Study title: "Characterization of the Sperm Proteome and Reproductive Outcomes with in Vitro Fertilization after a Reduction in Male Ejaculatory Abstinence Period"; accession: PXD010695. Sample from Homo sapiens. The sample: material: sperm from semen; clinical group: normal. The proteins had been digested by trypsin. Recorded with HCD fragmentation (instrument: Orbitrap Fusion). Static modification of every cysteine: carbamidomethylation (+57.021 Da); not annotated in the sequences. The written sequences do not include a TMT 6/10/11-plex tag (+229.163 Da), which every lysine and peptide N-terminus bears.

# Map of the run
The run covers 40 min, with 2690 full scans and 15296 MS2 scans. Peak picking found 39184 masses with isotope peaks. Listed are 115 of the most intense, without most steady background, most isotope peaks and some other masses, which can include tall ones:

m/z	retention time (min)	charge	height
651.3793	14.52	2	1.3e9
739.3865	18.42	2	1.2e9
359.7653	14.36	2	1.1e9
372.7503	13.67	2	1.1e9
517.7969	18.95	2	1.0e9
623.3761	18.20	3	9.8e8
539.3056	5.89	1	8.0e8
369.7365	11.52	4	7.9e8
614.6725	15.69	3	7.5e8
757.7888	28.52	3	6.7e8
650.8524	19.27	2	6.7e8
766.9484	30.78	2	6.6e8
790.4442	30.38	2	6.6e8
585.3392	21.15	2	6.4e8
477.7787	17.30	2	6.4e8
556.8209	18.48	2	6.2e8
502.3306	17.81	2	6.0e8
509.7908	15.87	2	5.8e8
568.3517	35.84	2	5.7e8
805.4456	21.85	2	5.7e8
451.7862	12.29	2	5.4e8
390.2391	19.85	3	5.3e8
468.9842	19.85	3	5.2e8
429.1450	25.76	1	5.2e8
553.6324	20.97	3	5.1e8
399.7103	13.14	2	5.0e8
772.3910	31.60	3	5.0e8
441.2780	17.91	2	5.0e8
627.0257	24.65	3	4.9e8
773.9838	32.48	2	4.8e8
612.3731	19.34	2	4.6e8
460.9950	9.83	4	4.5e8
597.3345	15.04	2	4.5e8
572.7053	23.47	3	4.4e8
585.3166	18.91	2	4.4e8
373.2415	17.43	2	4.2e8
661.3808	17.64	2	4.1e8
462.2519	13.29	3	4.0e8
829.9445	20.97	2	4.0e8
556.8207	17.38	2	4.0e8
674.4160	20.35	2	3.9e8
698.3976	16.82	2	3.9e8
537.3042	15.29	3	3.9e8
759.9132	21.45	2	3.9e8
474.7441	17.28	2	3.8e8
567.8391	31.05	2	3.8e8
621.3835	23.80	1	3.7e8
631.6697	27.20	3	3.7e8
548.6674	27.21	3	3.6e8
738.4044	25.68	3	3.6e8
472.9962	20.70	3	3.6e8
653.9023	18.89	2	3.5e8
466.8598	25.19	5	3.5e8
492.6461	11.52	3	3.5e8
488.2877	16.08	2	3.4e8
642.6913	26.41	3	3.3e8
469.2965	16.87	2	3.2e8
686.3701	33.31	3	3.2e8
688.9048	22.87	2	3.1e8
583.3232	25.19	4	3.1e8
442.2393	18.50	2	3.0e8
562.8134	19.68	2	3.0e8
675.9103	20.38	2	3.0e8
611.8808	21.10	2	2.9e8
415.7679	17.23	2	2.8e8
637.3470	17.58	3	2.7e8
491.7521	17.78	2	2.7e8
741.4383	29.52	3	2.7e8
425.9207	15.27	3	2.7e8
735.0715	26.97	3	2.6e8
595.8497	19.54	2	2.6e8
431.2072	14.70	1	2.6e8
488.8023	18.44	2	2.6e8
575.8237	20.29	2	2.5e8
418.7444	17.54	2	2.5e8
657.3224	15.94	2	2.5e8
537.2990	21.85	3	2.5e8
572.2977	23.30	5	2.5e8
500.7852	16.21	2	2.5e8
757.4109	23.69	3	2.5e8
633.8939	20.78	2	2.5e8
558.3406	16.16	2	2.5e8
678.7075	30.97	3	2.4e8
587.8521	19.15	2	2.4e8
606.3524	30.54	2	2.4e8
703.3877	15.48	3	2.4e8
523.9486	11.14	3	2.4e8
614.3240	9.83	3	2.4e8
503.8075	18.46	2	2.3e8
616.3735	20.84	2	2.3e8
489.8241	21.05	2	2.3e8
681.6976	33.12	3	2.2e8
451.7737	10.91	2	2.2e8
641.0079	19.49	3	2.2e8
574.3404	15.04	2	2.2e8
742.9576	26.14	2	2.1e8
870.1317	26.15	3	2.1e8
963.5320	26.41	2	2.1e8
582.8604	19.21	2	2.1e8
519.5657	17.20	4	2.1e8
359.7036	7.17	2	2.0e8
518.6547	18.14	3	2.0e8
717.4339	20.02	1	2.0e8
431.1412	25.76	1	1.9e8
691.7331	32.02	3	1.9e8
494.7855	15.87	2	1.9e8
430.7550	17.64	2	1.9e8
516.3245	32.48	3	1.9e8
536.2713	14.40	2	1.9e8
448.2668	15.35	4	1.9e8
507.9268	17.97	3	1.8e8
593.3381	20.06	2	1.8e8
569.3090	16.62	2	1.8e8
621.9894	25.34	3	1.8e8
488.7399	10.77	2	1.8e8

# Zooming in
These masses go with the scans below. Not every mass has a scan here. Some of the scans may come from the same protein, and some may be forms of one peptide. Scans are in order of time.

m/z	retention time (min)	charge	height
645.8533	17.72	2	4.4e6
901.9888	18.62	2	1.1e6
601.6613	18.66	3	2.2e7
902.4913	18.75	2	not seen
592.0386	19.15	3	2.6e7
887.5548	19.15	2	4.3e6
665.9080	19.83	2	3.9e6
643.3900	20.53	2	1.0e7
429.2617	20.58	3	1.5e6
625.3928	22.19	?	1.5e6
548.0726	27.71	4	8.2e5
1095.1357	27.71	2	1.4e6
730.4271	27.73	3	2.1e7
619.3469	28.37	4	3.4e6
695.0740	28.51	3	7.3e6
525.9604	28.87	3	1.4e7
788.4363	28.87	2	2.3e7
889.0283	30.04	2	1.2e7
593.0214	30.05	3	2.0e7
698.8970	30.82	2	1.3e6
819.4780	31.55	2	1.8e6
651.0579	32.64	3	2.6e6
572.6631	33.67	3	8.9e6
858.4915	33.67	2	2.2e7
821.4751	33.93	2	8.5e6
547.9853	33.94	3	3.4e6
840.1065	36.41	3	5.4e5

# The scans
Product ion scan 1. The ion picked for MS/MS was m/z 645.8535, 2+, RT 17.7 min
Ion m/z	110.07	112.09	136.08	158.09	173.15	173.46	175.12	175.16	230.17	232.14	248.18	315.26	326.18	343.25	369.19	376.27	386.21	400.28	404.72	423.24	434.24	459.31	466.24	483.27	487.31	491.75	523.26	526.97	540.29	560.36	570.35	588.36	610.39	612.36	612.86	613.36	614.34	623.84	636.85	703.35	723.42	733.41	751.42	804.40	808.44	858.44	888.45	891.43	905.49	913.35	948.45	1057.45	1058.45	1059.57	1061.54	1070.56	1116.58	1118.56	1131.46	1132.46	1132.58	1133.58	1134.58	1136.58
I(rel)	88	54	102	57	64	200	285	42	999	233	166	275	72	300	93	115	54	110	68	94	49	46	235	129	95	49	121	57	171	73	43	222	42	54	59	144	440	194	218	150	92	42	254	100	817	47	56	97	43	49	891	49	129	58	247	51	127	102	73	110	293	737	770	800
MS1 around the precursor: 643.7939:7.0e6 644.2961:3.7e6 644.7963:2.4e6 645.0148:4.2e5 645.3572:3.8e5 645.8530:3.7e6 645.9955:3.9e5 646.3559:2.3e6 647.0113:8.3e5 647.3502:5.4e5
Matched peaks: 112.09 = imm R-NH3, 136.08 = imm Y, 158.09 = y1-NH3, 175.12 = y1, 230.17 = whole tag, 232.14 = y2, 315.26 = a1, 343.25 = b1, 369.19 = y4-NH3, 386.21 = y4, 400.28 = b2, 459.31 = a3, 466.24 = y5-NH3, 483.27 = y5, 487.31 = b3, 523.26 = y6-NH3, 540.29 = y6, 560.36 = a4, 570.35 = b4-H2O, 588.36 = b4, 636.85 = prec-H2O^2, 703.35 = y7, 723.42 = a5, 733.41 = b5-H2O, 751.42 = b5, 804.40 = y8, 808.44 = b6, 891.43 = y9, 905.49 = b7, 948.45 = y10, 1059.57 = b9, 1116.58 = b10
Top candidate: IGSTYGPPGGR
Conf.: very strong, 99%

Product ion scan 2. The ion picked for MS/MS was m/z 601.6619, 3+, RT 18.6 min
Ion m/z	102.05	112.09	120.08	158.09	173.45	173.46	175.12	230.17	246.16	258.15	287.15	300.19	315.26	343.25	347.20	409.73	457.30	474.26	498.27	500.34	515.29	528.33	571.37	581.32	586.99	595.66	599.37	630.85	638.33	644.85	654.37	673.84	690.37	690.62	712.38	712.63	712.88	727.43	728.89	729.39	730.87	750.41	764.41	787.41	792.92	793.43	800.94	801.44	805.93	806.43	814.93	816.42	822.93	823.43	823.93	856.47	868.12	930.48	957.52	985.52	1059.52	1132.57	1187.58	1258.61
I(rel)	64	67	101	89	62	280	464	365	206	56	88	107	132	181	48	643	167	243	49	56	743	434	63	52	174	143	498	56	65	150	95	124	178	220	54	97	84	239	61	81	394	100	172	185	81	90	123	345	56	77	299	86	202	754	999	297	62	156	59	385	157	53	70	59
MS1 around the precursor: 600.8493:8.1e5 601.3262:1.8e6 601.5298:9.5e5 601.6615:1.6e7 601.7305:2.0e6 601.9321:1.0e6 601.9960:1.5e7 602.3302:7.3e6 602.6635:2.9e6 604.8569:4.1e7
Matched peaks: 102.05 = imm E, 112.09 = imm R-NH3, 120.08 = imm F, 158.09 = y1-NH3, 175.12 = y1, 230.17 = whole tag, 258.15 = y5^2, 315.26 = a1, 343.25 = b1, 347.20 = y3, 409.73 = y7^2, 457.30 = b2, 474.26 = y8^2, 498.27 = y5-NH3, 500.34 = a3, 515.29 = y5, 528.33 = b3, 571.37 = a4, 595.66 = prec-H2O^3, 599.37 = b4, 638.33 = y11^2, 644.85 = b9^2, 654.37 = y6-NH3, 673.84 = y12^2, 727.43 = b5, 728.89 = b11^2, 729.39 = b11^2 13C, 730.87 = y13^2, 764.41 = b12^2, 801.44 = y7-NH3, 805.93 = b13-H2O^2, 806.43 = b13-NH3^2, 814.93 = b13^2, 856.47 = b6, 930.48 = y8-NH3, 957.52 = a7, 985.52 = b7, 1059.52 = y9-NH3, 1187.58 = y10-NH3, 1258.61 = y11-NH3
Top candidate: INAAQEEFRPAATR
Conf.: very strong, 99%

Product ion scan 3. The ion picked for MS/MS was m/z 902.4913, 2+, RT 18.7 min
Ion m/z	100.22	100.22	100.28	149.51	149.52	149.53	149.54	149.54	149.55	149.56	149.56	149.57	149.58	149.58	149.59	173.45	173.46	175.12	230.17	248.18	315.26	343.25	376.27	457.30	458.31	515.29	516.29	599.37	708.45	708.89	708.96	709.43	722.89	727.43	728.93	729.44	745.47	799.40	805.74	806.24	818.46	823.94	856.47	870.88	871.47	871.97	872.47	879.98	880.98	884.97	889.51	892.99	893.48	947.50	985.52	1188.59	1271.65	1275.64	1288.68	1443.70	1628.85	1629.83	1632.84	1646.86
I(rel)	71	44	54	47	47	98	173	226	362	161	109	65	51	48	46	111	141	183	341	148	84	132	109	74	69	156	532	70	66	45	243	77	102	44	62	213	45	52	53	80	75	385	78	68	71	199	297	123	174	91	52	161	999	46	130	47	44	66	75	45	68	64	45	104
Matched peaks: 175.12 = y1, 230.17 = whole tag, 315.26 = a1, 343.25 = b1, 457.30 = b2, 515.29 = y5, 599.37 = b4, 727.43 = b5, 818.46 = y7, 856.47 = b6, 892.99 = prec-H2O^2, 893.48 = prec-NH3^2, 947.50 = y8, 985.52 = b7, 1271.65 = b9-NH3, 1275.64 = y11, 1288.68 = b9, 1443.70 = y13-NH3, 1628.85 = b13
Top candidate: INAAQEEFRPAATR isolated at M+1
Conf.: very strong, 99%

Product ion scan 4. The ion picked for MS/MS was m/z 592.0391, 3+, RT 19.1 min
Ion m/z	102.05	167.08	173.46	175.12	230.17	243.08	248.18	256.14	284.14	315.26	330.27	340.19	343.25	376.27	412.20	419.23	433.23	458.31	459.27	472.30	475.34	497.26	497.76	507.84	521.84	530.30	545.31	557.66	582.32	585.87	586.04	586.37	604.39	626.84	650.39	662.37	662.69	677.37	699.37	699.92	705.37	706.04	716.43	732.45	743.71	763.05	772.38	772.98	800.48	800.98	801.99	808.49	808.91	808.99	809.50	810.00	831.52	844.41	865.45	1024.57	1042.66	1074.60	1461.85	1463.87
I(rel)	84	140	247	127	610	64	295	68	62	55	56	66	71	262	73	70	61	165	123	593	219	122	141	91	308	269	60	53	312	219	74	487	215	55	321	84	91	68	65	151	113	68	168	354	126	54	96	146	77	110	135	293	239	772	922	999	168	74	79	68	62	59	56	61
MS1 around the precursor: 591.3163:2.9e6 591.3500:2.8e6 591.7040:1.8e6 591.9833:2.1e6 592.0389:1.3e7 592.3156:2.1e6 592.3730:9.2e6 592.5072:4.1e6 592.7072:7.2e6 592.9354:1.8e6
Matched peaks: 102.05 = imm E, 230.17 = whole tag, 315.26 = a1, 343.25 = b1, 376.27 = y1, 472.30 = b4^2, 475.34 = y2, 521.84 = b5^2, 585.87 = b6^2, 586.04 = prec-H2O^3, 586.37 = prec-NH3^3, 604.39 = y3, 650.39 = b7^2, 699.92 = b8^2, 716.43 = y8^2, 732.45 = y4, 831.52 = y5, 1042.66 = b5, 1074.60 = y7
Top candidate: IKNEVQEVK
Conf.: very strong, 99%

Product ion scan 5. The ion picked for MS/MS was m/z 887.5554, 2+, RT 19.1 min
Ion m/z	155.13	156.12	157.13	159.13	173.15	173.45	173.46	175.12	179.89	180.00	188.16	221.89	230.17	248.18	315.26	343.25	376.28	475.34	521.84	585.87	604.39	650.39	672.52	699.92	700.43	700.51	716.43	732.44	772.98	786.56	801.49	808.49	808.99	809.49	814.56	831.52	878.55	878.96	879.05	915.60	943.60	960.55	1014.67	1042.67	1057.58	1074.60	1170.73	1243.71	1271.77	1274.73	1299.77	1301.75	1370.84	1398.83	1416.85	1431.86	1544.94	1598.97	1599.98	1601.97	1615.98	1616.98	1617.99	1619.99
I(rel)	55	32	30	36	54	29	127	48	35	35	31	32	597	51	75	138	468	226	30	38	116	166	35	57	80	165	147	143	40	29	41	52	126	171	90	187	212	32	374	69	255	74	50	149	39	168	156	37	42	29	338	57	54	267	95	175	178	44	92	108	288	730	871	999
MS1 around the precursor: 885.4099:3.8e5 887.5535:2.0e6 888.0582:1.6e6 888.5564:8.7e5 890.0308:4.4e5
The same neutral mass as scan 4, at another charge and at about the same time. Recurring here: scan 4's b8^2, y1, y2, y3, y4, y5, y7 and y8^2.
Matched peaks: 230.17 = whole tag, 315.26 = a1, 343.25 = b1, 376.28 = y1, 475.34 = y2, 521.84 = b5^2, 585.87 = b6^2, 604.39 = y3, 650.39 = b7^2, 672.52 = a2, 699.92 = b8^2, 700.51 = b2, 716.43 = y8^2, 732.44 = y4, 786.56 = a3, 814.56 = b3, 831.52 = y5, 878.55 = prec-H2O^2, 879.05 = prec-NH3^2, 915.60 = a4, 943.60 = b4, 960.55 = y6, 1014.67 = a5, 1042.67 = b5, 1057.58 = y7-NH3, 1074.60 = y7, 1170.73 = b6, 1271.77 = a7, 1299.77 = b7, 1370.84 = a8, 1398.83 = b8, 1431.86 = y8
Top candidate: IKNEVQEVK
Conf.: very strong, 99%

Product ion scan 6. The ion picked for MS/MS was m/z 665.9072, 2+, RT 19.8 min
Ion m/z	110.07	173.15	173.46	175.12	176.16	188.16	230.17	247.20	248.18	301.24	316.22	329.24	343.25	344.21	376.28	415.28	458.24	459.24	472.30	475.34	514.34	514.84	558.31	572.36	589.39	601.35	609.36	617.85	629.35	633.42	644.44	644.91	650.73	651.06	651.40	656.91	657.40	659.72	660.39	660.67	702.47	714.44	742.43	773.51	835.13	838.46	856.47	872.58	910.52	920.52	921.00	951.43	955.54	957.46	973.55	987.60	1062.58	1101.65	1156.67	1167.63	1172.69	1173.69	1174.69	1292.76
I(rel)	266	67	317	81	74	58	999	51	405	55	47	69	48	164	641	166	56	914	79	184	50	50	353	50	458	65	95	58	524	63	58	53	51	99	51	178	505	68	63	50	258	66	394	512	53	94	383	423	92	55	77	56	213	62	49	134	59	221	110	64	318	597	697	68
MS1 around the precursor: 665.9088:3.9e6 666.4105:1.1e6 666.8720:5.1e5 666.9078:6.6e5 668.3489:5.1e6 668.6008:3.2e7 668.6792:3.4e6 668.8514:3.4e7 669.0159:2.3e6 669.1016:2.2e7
Matched peaks: 230.17 = whole tag, 316.22 = a1, 344.21 = b1, 376.28 = y1, 459.24 = b2, 475.34 = y2, 558.31 = b3, 572.36 = y3-NH3, 589.39 = y3, 601.35 = a4, 629.35 = b4, 657.40 = prec-NH3^2, 702.47 = y4, 714.44 = a5, 742.43 = b5, 773.51 = y5, 838.46 = b6-H2O, 856.47 = b6, 872.58 = y6, 955.54 = b7, 987.60 = y7
Top candidate: NDVAINVK
Conf.: very strong, 99%

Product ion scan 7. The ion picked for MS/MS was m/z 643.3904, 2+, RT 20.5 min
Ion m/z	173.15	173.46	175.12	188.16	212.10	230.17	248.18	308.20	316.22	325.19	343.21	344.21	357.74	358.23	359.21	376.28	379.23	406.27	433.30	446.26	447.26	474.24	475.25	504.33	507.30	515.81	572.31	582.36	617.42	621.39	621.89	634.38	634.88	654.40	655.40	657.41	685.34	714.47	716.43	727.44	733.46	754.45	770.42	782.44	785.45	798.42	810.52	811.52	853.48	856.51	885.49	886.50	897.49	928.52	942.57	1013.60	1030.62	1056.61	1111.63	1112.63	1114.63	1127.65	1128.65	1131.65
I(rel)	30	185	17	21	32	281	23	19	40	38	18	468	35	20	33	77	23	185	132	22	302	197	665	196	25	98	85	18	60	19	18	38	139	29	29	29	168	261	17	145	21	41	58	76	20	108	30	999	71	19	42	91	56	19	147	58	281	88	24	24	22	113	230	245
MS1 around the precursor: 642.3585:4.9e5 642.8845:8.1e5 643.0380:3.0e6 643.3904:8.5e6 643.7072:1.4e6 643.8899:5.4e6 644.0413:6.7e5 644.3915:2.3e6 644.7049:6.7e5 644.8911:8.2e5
Matched peaks: 230.17 = whole tag, 308.20 = int. PPI, 316.22 = a1, 344.21 = b1, 357.74 = y5^2, 376.28 = y1, 379.23 = int. PPIA, 406.27 = y6^2, 433.30 = y2, 447.26 = a2, 475.25 = b2, 504.33 = y3, 572.31 = b3, 617.42 = y4, 634.38 = prec-H2O^2, 634.88 = prec-NH3^2, 714.47 = y5, 754.45 = a5, 782.44 = b5, 811.52 = y6, 853.48 = b6, 942.57 = y7
Top candidate: NMPPIAGK
Conf.: very strong, 99%
Further peaks fit a co-eluting peptide: EDPNLVPSISNKR, charge 3, m/z 643.04; its peaks: 175.12 = y1, 474.24 = b2, 685.34 = b4, 733.46 = y4, 798.42 = b5, 897.49 = b6, 1030.62 = y7

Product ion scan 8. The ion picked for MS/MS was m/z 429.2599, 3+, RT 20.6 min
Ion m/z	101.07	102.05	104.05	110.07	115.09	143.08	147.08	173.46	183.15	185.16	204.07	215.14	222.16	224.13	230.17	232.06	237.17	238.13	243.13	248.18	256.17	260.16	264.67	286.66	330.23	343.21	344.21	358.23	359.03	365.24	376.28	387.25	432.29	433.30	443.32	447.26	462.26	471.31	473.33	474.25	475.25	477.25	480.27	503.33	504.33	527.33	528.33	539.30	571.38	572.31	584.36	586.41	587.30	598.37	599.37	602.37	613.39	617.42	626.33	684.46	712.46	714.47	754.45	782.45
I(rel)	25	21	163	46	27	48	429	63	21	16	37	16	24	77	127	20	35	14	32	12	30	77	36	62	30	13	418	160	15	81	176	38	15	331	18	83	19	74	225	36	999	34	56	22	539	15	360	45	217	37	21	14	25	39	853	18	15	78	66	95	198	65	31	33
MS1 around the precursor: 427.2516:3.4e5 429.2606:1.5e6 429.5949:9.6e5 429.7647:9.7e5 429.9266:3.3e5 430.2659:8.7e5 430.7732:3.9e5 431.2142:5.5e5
The same neutral mass as scan 7, in a different charge state and at about the same time. Shared peaks include that scan's b2, b3, b5, y1, y2, y3, y4 and y5.
Matched peaks: 104.05 = imm M, 230.17 = whole tag, 344.21 = b1, 376.28 = y1, 433.30 = y2, 447.26 = a2, 475.25 = b2, 504.33 = y3, 572.31 = b3, 617.42 = y4, 714.47 = y5, 754.45 = a5, 782.45 = b5
Top candidate: NMPPIAGK
Conf.: very strong, 99%

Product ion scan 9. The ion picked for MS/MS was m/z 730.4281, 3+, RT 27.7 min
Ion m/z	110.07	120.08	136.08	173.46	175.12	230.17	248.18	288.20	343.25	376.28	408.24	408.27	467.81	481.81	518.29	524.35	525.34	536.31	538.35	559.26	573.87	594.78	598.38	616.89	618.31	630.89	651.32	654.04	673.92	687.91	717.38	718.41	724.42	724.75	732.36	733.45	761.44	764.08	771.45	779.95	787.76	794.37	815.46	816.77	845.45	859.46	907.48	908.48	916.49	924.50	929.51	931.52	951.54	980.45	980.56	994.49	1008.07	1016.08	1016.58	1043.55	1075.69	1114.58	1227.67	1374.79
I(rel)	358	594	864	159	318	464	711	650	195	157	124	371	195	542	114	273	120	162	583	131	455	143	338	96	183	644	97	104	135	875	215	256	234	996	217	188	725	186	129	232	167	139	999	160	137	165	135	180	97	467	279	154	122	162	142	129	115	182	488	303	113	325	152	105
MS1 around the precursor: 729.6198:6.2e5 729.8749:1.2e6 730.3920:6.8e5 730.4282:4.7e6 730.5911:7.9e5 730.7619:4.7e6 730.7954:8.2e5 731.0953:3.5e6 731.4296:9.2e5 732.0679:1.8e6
Matched peaks: 120.08 = imm F, 175.12 = y1, 230.17 = whole tag, 288.20 = y2, 408.24 = y7^2, 408.27 = b3^2, 481.81 = b4^2, 518.29 = y4, 538.35 = b5^2, 573.87 = b6^2, 630.89 = b7^2, 687.91 = b8^2, 718.41 = y6, 724.42 = prec-H2O^3, 724.75 = prec-NH3^3, 771.45 = b10-NH3^2, 779.95 = b10^2, 815.46 = y7, 929.51 = y8, 951.54 = b13^2, 1043.55 = y9, 1075.69 = b5, 1114.58 = y10, 1227.67 = y11
Top candidate: VKEFLANNPSLTEIR
Conf.: very strong, 99%

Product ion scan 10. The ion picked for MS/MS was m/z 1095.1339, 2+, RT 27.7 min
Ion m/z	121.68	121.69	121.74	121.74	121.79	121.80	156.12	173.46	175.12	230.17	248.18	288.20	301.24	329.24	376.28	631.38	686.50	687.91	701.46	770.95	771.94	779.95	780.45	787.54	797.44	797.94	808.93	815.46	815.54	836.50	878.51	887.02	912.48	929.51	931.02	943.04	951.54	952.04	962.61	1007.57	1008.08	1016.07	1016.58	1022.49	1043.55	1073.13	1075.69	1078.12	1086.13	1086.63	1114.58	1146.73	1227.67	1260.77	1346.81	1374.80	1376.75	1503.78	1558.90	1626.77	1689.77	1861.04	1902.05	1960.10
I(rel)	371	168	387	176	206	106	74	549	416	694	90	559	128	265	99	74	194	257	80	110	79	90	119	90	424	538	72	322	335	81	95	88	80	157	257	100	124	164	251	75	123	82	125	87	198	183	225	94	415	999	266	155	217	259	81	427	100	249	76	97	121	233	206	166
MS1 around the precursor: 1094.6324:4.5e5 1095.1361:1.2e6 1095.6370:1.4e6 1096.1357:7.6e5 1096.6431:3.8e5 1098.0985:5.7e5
The same neutral mass as scan 9, in a different charge state and at about the same time. Recurring here: that scan's b13^2, y1, y2, y7, y8, y9, y10 and y11.
Matched peaks: 175.12 = y1, 230.17 = whole tag, 288.20 = y2, 301.24 = a1, 329.24 = b1, 631.38 = y5, 686.50 = b2, 687.91 = b8^2, 770.95 = b10-H2O^2, 779.95 = b10^2, 780.45 = b10^2 13C, 787.54 = a3, 815.46 = y7, 815.54 = b3, 836.50 = b11^2, 878.51 = b12-NH3^2, 887.02 = b12^2, 912.48 = y8-NH3, 929.51 = y8, 931.02 = y14^2, 951.54 = b13^2, 952.04 = b13^2 13C, 962.61 = b4, 1008.08 = b14^2, 1043.55 = y9, 1075.69 = b5, 1086.13 = prec-H2O^2, 1086.63 = prec-NH3^2, 1114.58 = y10, 1146.73 = b6, 1227.67 = y11, 1260.77 = b7, 1503.78 = y13, 1558.90 = b10, 1861.04 = y14, 1902.05 = b13
Top candidate: VKEFLANNPSLTEIR
Conf.: very strong, 99%

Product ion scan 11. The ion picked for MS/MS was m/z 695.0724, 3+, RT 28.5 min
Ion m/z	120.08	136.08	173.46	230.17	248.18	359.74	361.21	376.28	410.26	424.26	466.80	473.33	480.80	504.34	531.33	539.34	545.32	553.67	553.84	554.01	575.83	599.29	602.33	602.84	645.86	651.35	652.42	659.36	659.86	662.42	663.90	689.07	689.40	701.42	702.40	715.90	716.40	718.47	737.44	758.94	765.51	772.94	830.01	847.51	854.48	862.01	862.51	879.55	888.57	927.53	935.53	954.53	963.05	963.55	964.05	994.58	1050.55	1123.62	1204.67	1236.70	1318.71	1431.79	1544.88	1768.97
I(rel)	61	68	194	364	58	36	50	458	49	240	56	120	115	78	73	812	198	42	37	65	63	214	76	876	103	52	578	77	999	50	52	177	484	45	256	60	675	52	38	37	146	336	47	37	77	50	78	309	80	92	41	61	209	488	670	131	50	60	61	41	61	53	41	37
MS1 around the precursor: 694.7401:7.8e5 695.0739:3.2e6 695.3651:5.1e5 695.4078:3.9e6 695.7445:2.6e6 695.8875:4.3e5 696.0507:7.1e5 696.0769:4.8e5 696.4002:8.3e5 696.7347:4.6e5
Matched peaks: 136.08 = imm Y, 230.17 = whole tag, 359.74 = b2^2, 361.21 = b1, 376.28 = y1, 424.26 = b3^2, 480.80 = b4^2, 539.34 = y2, 545.32 = b5^2, 602.84 = b6^2, 651.35 = b7-NH3^2, 652.42 = y3, 659.86 = b7^2, 689.07 = prec-H2O^3, 689.40 = prec-NH3^3, 716.40 = b8^2, 718.47 = b2, 765.51 = y4, 772.94 = b9^2, 847.51 = b3, 854.48 = b10^2, 862.01 = y10^2, 862.51 = y10^2 13C, 879.55 = y5, 994.58 = y6, 1123.62 = y7, 1204.67 = b6, 1236.70 = y8, 1318.71 = b7, 1431.79 = b8, 1544.88 = b9
Top candidate: MKELEDNLLYK
Conf.: very strong, 99%

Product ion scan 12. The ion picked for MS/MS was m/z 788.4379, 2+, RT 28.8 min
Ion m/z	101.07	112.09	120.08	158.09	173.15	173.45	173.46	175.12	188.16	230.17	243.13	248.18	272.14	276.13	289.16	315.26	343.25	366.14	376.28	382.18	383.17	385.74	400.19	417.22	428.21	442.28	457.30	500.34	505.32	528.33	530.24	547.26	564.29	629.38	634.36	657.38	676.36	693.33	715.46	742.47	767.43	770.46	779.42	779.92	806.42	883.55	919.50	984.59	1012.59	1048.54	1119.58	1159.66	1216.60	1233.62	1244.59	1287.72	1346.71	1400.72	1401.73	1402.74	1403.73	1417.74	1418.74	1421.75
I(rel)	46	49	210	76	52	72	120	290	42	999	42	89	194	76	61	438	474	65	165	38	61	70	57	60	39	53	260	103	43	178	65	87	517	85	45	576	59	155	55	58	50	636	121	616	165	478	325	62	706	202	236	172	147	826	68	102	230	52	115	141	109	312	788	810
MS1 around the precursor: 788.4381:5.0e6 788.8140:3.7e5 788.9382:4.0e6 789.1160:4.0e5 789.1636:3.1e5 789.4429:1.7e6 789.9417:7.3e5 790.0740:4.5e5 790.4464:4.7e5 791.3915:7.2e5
Matched peaks: 101.07 = imm Q, 112.09 = imm R-NH3, 120.08 = imm F, 158.09 = y1-NH3, 175.12 = y1, 230.17 = whole tag, 243.13 = int. EL, 272.14 = y2-NH3, 276.13 = int. FQ, 289.16 = y2, 315.26 = a1, 343.25 = b1, 400.19 = y3-NH3, 417.22 = y3, 428.21 = int. NAEL, 457.30 = b2, 500.34 = a3, 528.33 = b3, 547.26 = y4-NH3, 564.29 = y4, 629.38 = a4, 657.38 = b4, 693.33 = y5, 742.47 = a5, 770.46 = b5, 779.92 = prec-NH3^2, 806.42 = y6, 883.55 = b6, 919.50 = y7, 984.59 = a7, 1012.59 = b7, 1048.54 = y8, 1119.58 = y9, 1159.66 = b8, 1216.60 = y10-NH3, 1233.62 = y10, 1287.72 = b9
Top candidate: INAELLEFQNR
Conf.: very strong, 99%

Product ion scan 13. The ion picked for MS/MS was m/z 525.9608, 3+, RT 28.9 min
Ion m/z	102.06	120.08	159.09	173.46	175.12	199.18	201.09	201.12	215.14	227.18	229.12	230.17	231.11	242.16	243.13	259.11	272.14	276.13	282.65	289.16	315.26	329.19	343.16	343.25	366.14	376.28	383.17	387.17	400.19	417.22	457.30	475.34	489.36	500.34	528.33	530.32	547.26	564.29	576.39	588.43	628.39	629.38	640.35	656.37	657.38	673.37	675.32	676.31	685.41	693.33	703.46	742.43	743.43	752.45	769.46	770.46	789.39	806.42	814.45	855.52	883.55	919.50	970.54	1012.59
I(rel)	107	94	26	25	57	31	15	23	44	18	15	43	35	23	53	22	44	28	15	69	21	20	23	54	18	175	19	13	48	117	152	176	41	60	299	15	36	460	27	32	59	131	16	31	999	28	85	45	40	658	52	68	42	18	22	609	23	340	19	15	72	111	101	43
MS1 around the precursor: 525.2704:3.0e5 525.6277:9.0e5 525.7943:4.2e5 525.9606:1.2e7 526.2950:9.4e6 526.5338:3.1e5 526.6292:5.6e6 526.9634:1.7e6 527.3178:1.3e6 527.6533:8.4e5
The same neutral mass as scan 12, at another charge and at about the same time. The peaks in common include that scan's b7, y1, y2, y3, y4, y5, y6 and y7.
Matched peaks: 102.06 = imm E, 120.08 = imm F, 175.12 = y1, 199.18 = int. LL-CO, 201.09 = int. AE, 215.14 = int. EL-CO, 227.18 = int. LL, 230.17 = whole tag, 243.13 = int. EL, 272.14 = y2-NH3, 276.13 = int. FQ, 282.65 = y4^2, 289.16 = y2, 315.26 = a1, 343.25 = b1, 400.19 = y3-NH3, 417.22 = y3, 457.30 = b2, 500.34 = a3, 528.33 = b3, 547.26 = y4-NH3, 564.29 = y4, 629.38 = a4, 640.35 = b4-NH3, 657.38 = b4, 675.32 = y5-H2O, 693.33 = y5, 752.45 = b5-H2O, 770.46 = b5, 789.39 = y6-NH3, 806.42 = y6, 883.55 = b6, 919.50 = y7, 1012.59 = b7
Top candidate: INAELLEFQNR
Conf.: very strong, 99%

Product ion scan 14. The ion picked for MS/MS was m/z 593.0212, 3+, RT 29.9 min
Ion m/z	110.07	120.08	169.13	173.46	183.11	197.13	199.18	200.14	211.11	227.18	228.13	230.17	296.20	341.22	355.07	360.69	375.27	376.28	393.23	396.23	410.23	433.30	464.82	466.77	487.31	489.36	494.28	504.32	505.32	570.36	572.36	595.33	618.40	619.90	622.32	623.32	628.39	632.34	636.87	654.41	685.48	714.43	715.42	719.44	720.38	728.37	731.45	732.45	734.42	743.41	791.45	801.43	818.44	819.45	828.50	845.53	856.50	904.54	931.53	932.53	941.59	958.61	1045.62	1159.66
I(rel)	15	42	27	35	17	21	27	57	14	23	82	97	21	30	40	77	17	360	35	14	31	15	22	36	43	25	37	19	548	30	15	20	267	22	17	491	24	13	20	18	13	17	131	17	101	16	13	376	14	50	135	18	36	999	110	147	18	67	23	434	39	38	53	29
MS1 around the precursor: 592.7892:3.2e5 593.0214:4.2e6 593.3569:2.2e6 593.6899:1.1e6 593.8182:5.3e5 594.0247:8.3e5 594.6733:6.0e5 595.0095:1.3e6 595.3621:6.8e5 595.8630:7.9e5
Matched peaks: 169.13 = int. PV-CO, 197.13 = int. PV, 199.18 = int. IL-CO, 200.14 = int. LN-CO, 227.18 = int. IL, 228.13 = int. LN, 230.17 = whole tag, 341.22 = int. ILN, 376.28 = y1, 393.23 = b1, 487.31 = y2-H2O, 494.28 = b2, 505.32 = y2, 595.33 = a3, 618.40 = y3, 623.32 = b3, 714.43 = y4-H2O, 715.42 = y4-NH3, 720.38 = b4, 732.45 = y4, 791.45 = a5, 801.43 = b5-H2O, 819.45 = b5, 828.50 = y5-NH3, 845.53 = y5, 904.54 = a6, 932.53 = b6, 941.59 = y6-NH3, 958.61 = y6, 1045.62 = b7, 1159.66 = b8
Top candidate: YTEPVILNLEK
Conf.: very strong, 99%

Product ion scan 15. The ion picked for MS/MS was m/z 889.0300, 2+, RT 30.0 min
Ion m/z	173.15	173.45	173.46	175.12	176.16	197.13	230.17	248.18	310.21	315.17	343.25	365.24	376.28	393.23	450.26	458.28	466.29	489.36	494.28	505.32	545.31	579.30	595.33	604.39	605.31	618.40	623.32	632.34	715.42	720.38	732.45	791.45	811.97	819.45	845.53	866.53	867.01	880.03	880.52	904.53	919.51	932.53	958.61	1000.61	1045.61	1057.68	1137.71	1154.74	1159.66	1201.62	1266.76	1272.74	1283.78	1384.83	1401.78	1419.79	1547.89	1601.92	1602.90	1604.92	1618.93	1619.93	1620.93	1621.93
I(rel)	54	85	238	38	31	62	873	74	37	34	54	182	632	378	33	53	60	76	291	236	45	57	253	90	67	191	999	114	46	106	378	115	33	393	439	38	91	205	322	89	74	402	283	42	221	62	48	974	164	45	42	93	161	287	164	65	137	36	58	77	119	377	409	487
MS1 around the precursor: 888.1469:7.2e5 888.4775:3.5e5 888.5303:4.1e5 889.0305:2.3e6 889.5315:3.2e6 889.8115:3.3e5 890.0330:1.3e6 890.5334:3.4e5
Same neutral mass as scan 14, in a different charge state and at about the same time. The peaks in common include scan 14's b7, b8, y1, y2, y3, y4, y5 and y6.
Matched peaks: 197.13 = int. PV, 230.17 = whole tag, 310.21 = int. PVI, 365.24 = a1, 376.28 = y1, 393.23 = b1, 466.29 = a2, 494.28 = b2, 505.32 = y2, 595.33 = a3, 605.31 = b3-H2O, 618.40 = y3, 623.32 = b3, 715.42 = y4-NH3, 720.38 = b4, 732.45 = y4, 791.45 = a5, 819.45 = b5, 845.53 = y5, 880.03 = prec-H2O^2, 880.52 = prec-NH3^2, 904.53 = a6, 932.53 = b6, 958.61 = y6, 1045.61 = b7, 1057.68 = y7, 1137.71 = y8-NH3, 1154.74 = y8, 1159.66 = b8, 1266.76 = y9-NH3, 1272.74 = b9, 1283.78 = y9, 1384.83 = y10, 1401.78 = b10
Top candidate: YTEPVILNLEK
Conf.: very strong, 99%

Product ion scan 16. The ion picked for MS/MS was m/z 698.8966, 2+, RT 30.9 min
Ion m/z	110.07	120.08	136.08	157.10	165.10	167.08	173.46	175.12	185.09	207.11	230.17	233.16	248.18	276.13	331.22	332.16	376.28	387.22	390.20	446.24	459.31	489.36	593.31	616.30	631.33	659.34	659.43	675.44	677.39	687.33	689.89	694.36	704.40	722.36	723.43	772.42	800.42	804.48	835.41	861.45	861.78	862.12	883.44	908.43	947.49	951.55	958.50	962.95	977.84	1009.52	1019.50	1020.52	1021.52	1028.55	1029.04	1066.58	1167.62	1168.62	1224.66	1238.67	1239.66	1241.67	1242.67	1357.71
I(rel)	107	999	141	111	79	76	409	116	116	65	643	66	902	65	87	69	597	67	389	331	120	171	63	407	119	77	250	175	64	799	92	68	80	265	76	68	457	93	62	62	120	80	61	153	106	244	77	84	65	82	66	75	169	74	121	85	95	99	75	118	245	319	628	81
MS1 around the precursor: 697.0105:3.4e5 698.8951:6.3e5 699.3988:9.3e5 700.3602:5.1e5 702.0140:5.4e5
Matched peaks: 120.08 = imm F, 230.17 = whole tag, 331.22 = b1, 376.28 = y1, 446.24 = b2, 489.36 = y2, 593.31 = b3, 675.44 = y3, 689.89 = prec-H2O^2, 694.36 = a4, 722.36 = b4, 804.48 = y4, 908.43 = b5, 951.55 = y5, 1021.52 = b6, 1066.58 = y6
Top candidate: TDFEWLK
Conf.: very strong, 99%

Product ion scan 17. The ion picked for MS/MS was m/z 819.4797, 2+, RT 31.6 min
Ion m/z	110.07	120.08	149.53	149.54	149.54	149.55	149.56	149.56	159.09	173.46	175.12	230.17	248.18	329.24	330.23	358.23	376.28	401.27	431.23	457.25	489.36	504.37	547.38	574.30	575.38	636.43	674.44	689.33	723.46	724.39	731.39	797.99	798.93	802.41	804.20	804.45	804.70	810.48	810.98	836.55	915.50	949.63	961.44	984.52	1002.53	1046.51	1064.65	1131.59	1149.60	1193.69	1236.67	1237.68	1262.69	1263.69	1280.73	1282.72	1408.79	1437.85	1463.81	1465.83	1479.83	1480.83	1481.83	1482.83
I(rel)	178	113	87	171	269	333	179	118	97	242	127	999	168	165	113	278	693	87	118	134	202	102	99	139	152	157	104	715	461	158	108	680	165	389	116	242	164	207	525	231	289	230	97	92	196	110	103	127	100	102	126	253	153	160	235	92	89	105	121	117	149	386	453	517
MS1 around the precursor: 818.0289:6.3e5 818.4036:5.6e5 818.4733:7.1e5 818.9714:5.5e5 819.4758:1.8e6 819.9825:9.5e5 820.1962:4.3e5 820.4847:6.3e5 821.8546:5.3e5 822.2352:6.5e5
Matched peaks: 120.08 = imm F, 230.17 = whole tag, 330.23 = a1, 358.23 = b1, 376.28 = y1, 489.36 = y2, 574.30 = b3, 636.43 = y3, 689.33 = b4, 723.46 = y4, 802.41 = b5, 810.48 = prec-H2O^2, 836.55 = y5, 915.50 = b6, 949.63 = y6, 984.52 = b7-H2O, 1002.53 = b7, 1064.65 = y7, 1131.59 = b8-H2O, 1149.60 = b8, 1262.69 = b9, 1263.69 = b9 13C, 1280.73 = y9
Top candidate: QSEDIISFIK
Conf.: very strong, 99%

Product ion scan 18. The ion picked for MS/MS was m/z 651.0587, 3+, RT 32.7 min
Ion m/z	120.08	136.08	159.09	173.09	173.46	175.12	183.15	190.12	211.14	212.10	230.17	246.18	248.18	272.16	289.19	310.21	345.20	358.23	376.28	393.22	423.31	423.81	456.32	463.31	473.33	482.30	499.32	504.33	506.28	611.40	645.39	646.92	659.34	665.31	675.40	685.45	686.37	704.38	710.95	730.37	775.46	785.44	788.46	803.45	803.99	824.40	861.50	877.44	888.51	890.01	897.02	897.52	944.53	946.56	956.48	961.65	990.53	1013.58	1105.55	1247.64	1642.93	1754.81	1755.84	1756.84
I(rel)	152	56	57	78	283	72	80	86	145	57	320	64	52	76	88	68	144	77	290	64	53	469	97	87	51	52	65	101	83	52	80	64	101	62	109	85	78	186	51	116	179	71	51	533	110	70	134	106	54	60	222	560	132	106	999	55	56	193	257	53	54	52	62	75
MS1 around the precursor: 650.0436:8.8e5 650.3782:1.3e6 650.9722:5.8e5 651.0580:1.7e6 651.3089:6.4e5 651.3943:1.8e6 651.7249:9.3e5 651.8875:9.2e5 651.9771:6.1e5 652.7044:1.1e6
Matched peaks: 120.08 = imm F, 159.09 = imm W, 230.17 = whole tag, 345.20 = b1, 376.28 = y1, 423.81 = y3^2, 611.40 = y6^2, 645.39 = prec-NH3^3, 646.92 = y7^2, 659.34 = b3, 710.95 = y8^2, 730.37 = b4, 788.46 = b9^2, 803.99 = y9^2, 877.44 = b5, 961.65 = y4, 990.53 = b6, 1105.55 = b7
Top candidate: DWQAFLDLKK
Conf.: very strong, 99%

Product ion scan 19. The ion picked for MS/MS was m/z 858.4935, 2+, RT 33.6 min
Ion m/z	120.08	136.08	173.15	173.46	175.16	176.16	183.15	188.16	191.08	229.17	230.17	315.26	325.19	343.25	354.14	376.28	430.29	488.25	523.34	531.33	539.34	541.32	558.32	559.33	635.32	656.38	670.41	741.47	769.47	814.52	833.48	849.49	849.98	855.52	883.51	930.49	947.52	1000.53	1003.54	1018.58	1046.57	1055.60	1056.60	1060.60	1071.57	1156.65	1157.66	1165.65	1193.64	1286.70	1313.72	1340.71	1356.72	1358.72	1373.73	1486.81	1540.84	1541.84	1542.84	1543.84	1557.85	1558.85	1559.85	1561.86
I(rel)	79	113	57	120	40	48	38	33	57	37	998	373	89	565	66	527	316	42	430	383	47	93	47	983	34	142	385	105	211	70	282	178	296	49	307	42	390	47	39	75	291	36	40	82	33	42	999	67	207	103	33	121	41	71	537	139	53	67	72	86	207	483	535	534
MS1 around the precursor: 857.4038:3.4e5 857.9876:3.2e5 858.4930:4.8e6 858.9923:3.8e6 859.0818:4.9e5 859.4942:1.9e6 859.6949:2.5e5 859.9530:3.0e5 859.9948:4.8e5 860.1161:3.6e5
Matched peaks: 120.08 = imm F, 136.08 = imm Y, 230.17 = whole tag, 315.26 = a1, 325.19 = int. PIN, 343.25 = b1, 376.28 = y1, 430.29 = b2, 488.25 = int. PINY, 523.34 = y2, 531.33 = a3, 541.32 = b3-H2O, 559.33 = b3, 635.32 = int. PINYF, 656.38 = b4, 670.41 = y3, 741.47 = a5, 769.47 = b5, 833.48 = y4, 849.49 = prec-H2O^2, 849.98 = prec-NH3^2, 855.52 = a6, 883.51 = b6, 930.49 = y5-NH3, 947.52 = y5, 1018.58 = a7, 1046.57 = b7, 1060.60 = y6, 1157.66 = y7, 1165.65 = a8, 1193.64 = b8, 1286.70 = y8, 1340.71 = b9, 1356.72 = y9-NH3, 1373.73 = y9
Top candidate: ISEPINYFFK
Conf.: very strong, 99%

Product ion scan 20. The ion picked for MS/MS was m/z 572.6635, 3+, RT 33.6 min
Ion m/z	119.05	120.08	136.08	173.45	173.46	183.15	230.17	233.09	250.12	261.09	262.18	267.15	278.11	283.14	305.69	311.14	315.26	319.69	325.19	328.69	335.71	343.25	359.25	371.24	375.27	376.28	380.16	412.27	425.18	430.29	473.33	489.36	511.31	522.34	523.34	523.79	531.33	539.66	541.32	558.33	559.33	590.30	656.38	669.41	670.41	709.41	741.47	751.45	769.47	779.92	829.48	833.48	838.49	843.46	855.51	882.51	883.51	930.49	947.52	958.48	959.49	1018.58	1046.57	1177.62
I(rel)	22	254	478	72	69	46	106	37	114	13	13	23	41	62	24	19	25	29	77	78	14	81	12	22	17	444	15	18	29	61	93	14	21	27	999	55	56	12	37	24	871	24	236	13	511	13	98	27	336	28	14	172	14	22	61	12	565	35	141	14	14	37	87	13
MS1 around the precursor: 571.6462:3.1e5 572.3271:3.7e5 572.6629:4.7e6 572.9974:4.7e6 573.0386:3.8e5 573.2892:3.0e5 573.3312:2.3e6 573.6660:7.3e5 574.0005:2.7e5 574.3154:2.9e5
The same neutral mass as scan 19, at another charge and at about the same time. The peaks in common include that scan's b5, b6, b7, y1, y2, y3, y4 and y5.
Matched peaks: 120.08 = imm F, 136.08 = imm Y, 230.17 = whole tag, 250.12 = int. NY-CO, 262.18 = y2^2, 278.11 = int. NY, 283.14 = int. YF-CO, 311.14 = int. YF, 315.26 = a1, 325.19 = int. PIN, 335.71 = y3^2, 343.25 = b1, 359.25 = y1-NH3, 376.28 = y1, 412.27 = b2-H2O, 425.18 = int. NYF, 430.29 = b2, 523.34 = y2, 531.33 = a3, 541.32 = b3-H2O, 559.33 = b3, 656.38 = b4, 670.41 = y3, 741.47 = a5, 751.45 = b5-H2O, 769.47 = b5, 833.48 = y4, 855.51 = a6, 883.51 = b6, 930.49 = y5-NH3, 947.52 = y5, 1018.58 = a7, 1046.57 = b7
Top candidate: ISEPINYFFK
Conf.: very strong, 99%

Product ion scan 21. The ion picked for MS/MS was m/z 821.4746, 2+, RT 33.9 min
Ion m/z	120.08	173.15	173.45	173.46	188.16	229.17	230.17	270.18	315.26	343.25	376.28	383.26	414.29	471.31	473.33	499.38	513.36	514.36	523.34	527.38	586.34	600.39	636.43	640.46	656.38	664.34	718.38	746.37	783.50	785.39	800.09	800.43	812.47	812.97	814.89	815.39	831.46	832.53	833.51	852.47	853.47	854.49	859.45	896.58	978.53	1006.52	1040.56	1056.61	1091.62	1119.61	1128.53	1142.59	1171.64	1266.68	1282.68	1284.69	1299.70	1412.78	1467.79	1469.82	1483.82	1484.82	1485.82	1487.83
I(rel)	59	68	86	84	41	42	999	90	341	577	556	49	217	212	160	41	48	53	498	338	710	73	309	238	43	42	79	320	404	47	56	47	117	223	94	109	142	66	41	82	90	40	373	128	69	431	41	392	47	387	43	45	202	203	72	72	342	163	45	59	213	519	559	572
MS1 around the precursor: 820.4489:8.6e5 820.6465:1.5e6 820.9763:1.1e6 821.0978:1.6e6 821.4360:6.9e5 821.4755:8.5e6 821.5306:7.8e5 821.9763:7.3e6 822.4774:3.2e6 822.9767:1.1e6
Matched peaks: 120.08 = imm F, 230.17 = whole tag, 315.26 = a1, 343.25 = b1, 376.28 = y1, 471.31 = b2, 523.34 = y2, 586.34 = b3, 636.43 = y3, 718.38 = a4, 746.37 = b4, 783.50 = y4, 812.47 = prec-H2O^2, 812.97 = prec-NH3^2, 831.46 = a5, 859.45 = b5, 896.58 = y5, 978.53 = a6, 1006.52 = b6, 1056.61 = y6, 1119.61 = b7, 1171.64 = y7, 1266.68 = b8, 1282.68 = y8-NH3, 1299.70 = y8
Top candidate: IQDCIFLFK
Conf.: very strong, 99%

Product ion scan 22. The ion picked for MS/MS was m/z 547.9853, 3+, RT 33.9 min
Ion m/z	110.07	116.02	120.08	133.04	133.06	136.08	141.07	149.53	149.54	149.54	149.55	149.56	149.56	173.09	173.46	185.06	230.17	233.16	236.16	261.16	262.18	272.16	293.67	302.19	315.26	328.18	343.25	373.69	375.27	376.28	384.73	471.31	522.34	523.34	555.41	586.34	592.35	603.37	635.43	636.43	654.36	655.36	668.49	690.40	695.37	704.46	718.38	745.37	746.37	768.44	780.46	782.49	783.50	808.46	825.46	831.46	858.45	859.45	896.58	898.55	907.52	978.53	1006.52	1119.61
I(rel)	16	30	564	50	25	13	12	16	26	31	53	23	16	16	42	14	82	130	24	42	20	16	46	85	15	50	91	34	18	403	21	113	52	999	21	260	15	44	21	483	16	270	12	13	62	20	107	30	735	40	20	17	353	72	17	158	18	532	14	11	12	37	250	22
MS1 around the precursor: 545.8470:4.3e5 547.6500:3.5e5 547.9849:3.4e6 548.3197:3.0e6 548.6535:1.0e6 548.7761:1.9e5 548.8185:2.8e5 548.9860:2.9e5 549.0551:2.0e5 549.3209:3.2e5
The same neutral mass as scan 21, in a different charge state and at about the same time. The peaks in common include that scan's b5, b6, b7, y1, y2, y3, y4 and y5.
Matched peaks: 120.08 = imm F, 133.04 = imm C(cam), 230.17 = whole tag, 233.16 = int. IF-CO, 261.16 = int. IF, 262.18 = y2^2, 315.26 = a1, 343.25 = b1, 376.28 = y1, 471.31 = b2, 523.34 = y2, 586.34 = b3, 636.43 = y3, 718.38 = a4, 746.37 = b4, 783.50 = y4, 831.46 = a5, 859.45 = b5, 896.58 = y5, 978.53 = a6, 1006.52 = b6, 1119.61 = b7
Top candidate: IQDCIFLFK
Conf.: very strong, 99%

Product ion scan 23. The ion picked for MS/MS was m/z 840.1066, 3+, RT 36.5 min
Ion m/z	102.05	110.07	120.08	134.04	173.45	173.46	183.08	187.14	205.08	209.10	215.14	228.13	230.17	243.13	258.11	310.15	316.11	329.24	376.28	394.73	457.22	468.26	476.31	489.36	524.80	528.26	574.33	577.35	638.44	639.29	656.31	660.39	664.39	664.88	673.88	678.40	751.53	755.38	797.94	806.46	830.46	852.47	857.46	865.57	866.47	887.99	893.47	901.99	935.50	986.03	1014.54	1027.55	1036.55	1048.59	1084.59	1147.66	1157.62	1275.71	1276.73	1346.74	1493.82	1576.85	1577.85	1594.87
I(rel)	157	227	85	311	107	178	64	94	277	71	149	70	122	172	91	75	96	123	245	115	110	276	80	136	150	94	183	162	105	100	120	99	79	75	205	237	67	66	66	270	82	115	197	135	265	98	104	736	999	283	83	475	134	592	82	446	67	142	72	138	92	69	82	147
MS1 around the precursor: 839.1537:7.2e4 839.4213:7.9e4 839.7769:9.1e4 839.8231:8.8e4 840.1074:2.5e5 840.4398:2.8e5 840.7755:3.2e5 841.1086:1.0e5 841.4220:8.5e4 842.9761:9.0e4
Matched peaks: 102.05 = imm E, 110.07 = imm H, 120.08 = imm F, 134.04 = y1, 187.14 = int. TL-CO, 205.08 = y2, 209.10 = int. HA, 215.14 = int. TL, 228.13 = int. VQ, 230.17 = whole tag, 243.13 = int. EL, 258.11 = int. QE, 310.15 = int. THA, 316.11 = y3-H2O, 329.24 = b1, 457.22 = int. AFTH, 476.31 = b2, 577.35 = b3, 660.39 = b4-H2O, 678.40 = b4, 806.46 = b5, 857.46 = b13-H2O^2, 866.47 = b13^2, 893.47 = b14-NH3^2, 901.99 = b14^2, 935.50 = b6, 986.03 = b16^2, 1027.55 = b17-H2O^2, 1036.55 = b17^2, 1048.59 = b7, 1084.59 = b18-NH3^2, 1147.66 = b8, 1157.62 = b19^2, 1275.71 = b9, 1346.74 = b10, 1493.82 = b11, 1576.85 = b12-H2O, 1577.85 = b12-NH3, 1594.87 = b12
Top candidate: VFTTQELVQAFTHAPATLEAD
Conf.: very strong, 99%

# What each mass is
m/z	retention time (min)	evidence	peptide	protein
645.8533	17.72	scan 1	IGSTYGPPGGR	DNAH8
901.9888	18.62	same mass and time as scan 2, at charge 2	INAAQEEFRPAATR	DNAH8
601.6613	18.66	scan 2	INAAQEEFRPAATR	DNAH8
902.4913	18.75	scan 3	INAAQEEFRPAATR isolated at M+1	DNAH8
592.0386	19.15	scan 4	IKNEVQEVK	DNAH8
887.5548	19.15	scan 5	IKNEVQEVK	DNAH8
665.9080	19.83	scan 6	NDVAINVK	DNAH8
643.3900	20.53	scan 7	NMPPIAGK	DNAH8
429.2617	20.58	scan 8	NMPPIAGK	DNAH8
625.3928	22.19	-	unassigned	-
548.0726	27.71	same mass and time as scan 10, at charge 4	VKEFLANNPSLTEIR	DNAH8
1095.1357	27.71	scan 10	VKEFLANNPSLTEIR	DNAH8
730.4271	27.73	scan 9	VKEFLANNPSLTEIR	DNAH8
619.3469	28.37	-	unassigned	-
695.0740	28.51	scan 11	MKELEDNLLYK	DNAH8
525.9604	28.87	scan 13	INAELLEFQNR	DNAH8
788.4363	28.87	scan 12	INAELLEFQNR	DNAH8
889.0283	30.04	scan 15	YTEPVILNLEK	DNAH8
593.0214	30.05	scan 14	YTEPVILNLEK	DNAH8
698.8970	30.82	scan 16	TDFEWLK	DNAH8
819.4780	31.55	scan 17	QSEDIISFIK	DNAH8
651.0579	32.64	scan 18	DWQAFLDLKK	DNAH8 (or a close relative)
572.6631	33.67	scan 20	ISEPINYFFK	DNAH8
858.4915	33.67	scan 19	ISEPINYFFK	DNAH8
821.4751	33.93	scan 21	IQDCIFLFK	DNAH8
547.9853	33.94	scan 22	IQDCIFLFK	DNAH8
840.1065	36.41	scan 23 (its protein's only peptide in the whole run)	VFTTQELVQAFTHAPATLEAD	AHSA1 (rests on one peptide)

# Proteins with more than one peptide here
- Scans 1, 2, 3, 4, 5, 6, 7, 8, 9, 10, 11, 12, 13, 14, 15, 16, 17, 18, 19, 20, 21 and 22: 14 peptides of Dynein axonemal heavy chain 8 (DNAH8, Q96JB1). These scans cover residues 26-33, 321-329, 510-517, 528-537, 875-884, 1022-1036, 1308-1318, 1328-1337, 1778-1784, 2506-2516, 3119-3127, 3622-3632, 3674-3687 and 3889-3899 of its 4490 residues. 1 of the peptides could also come from a close relative.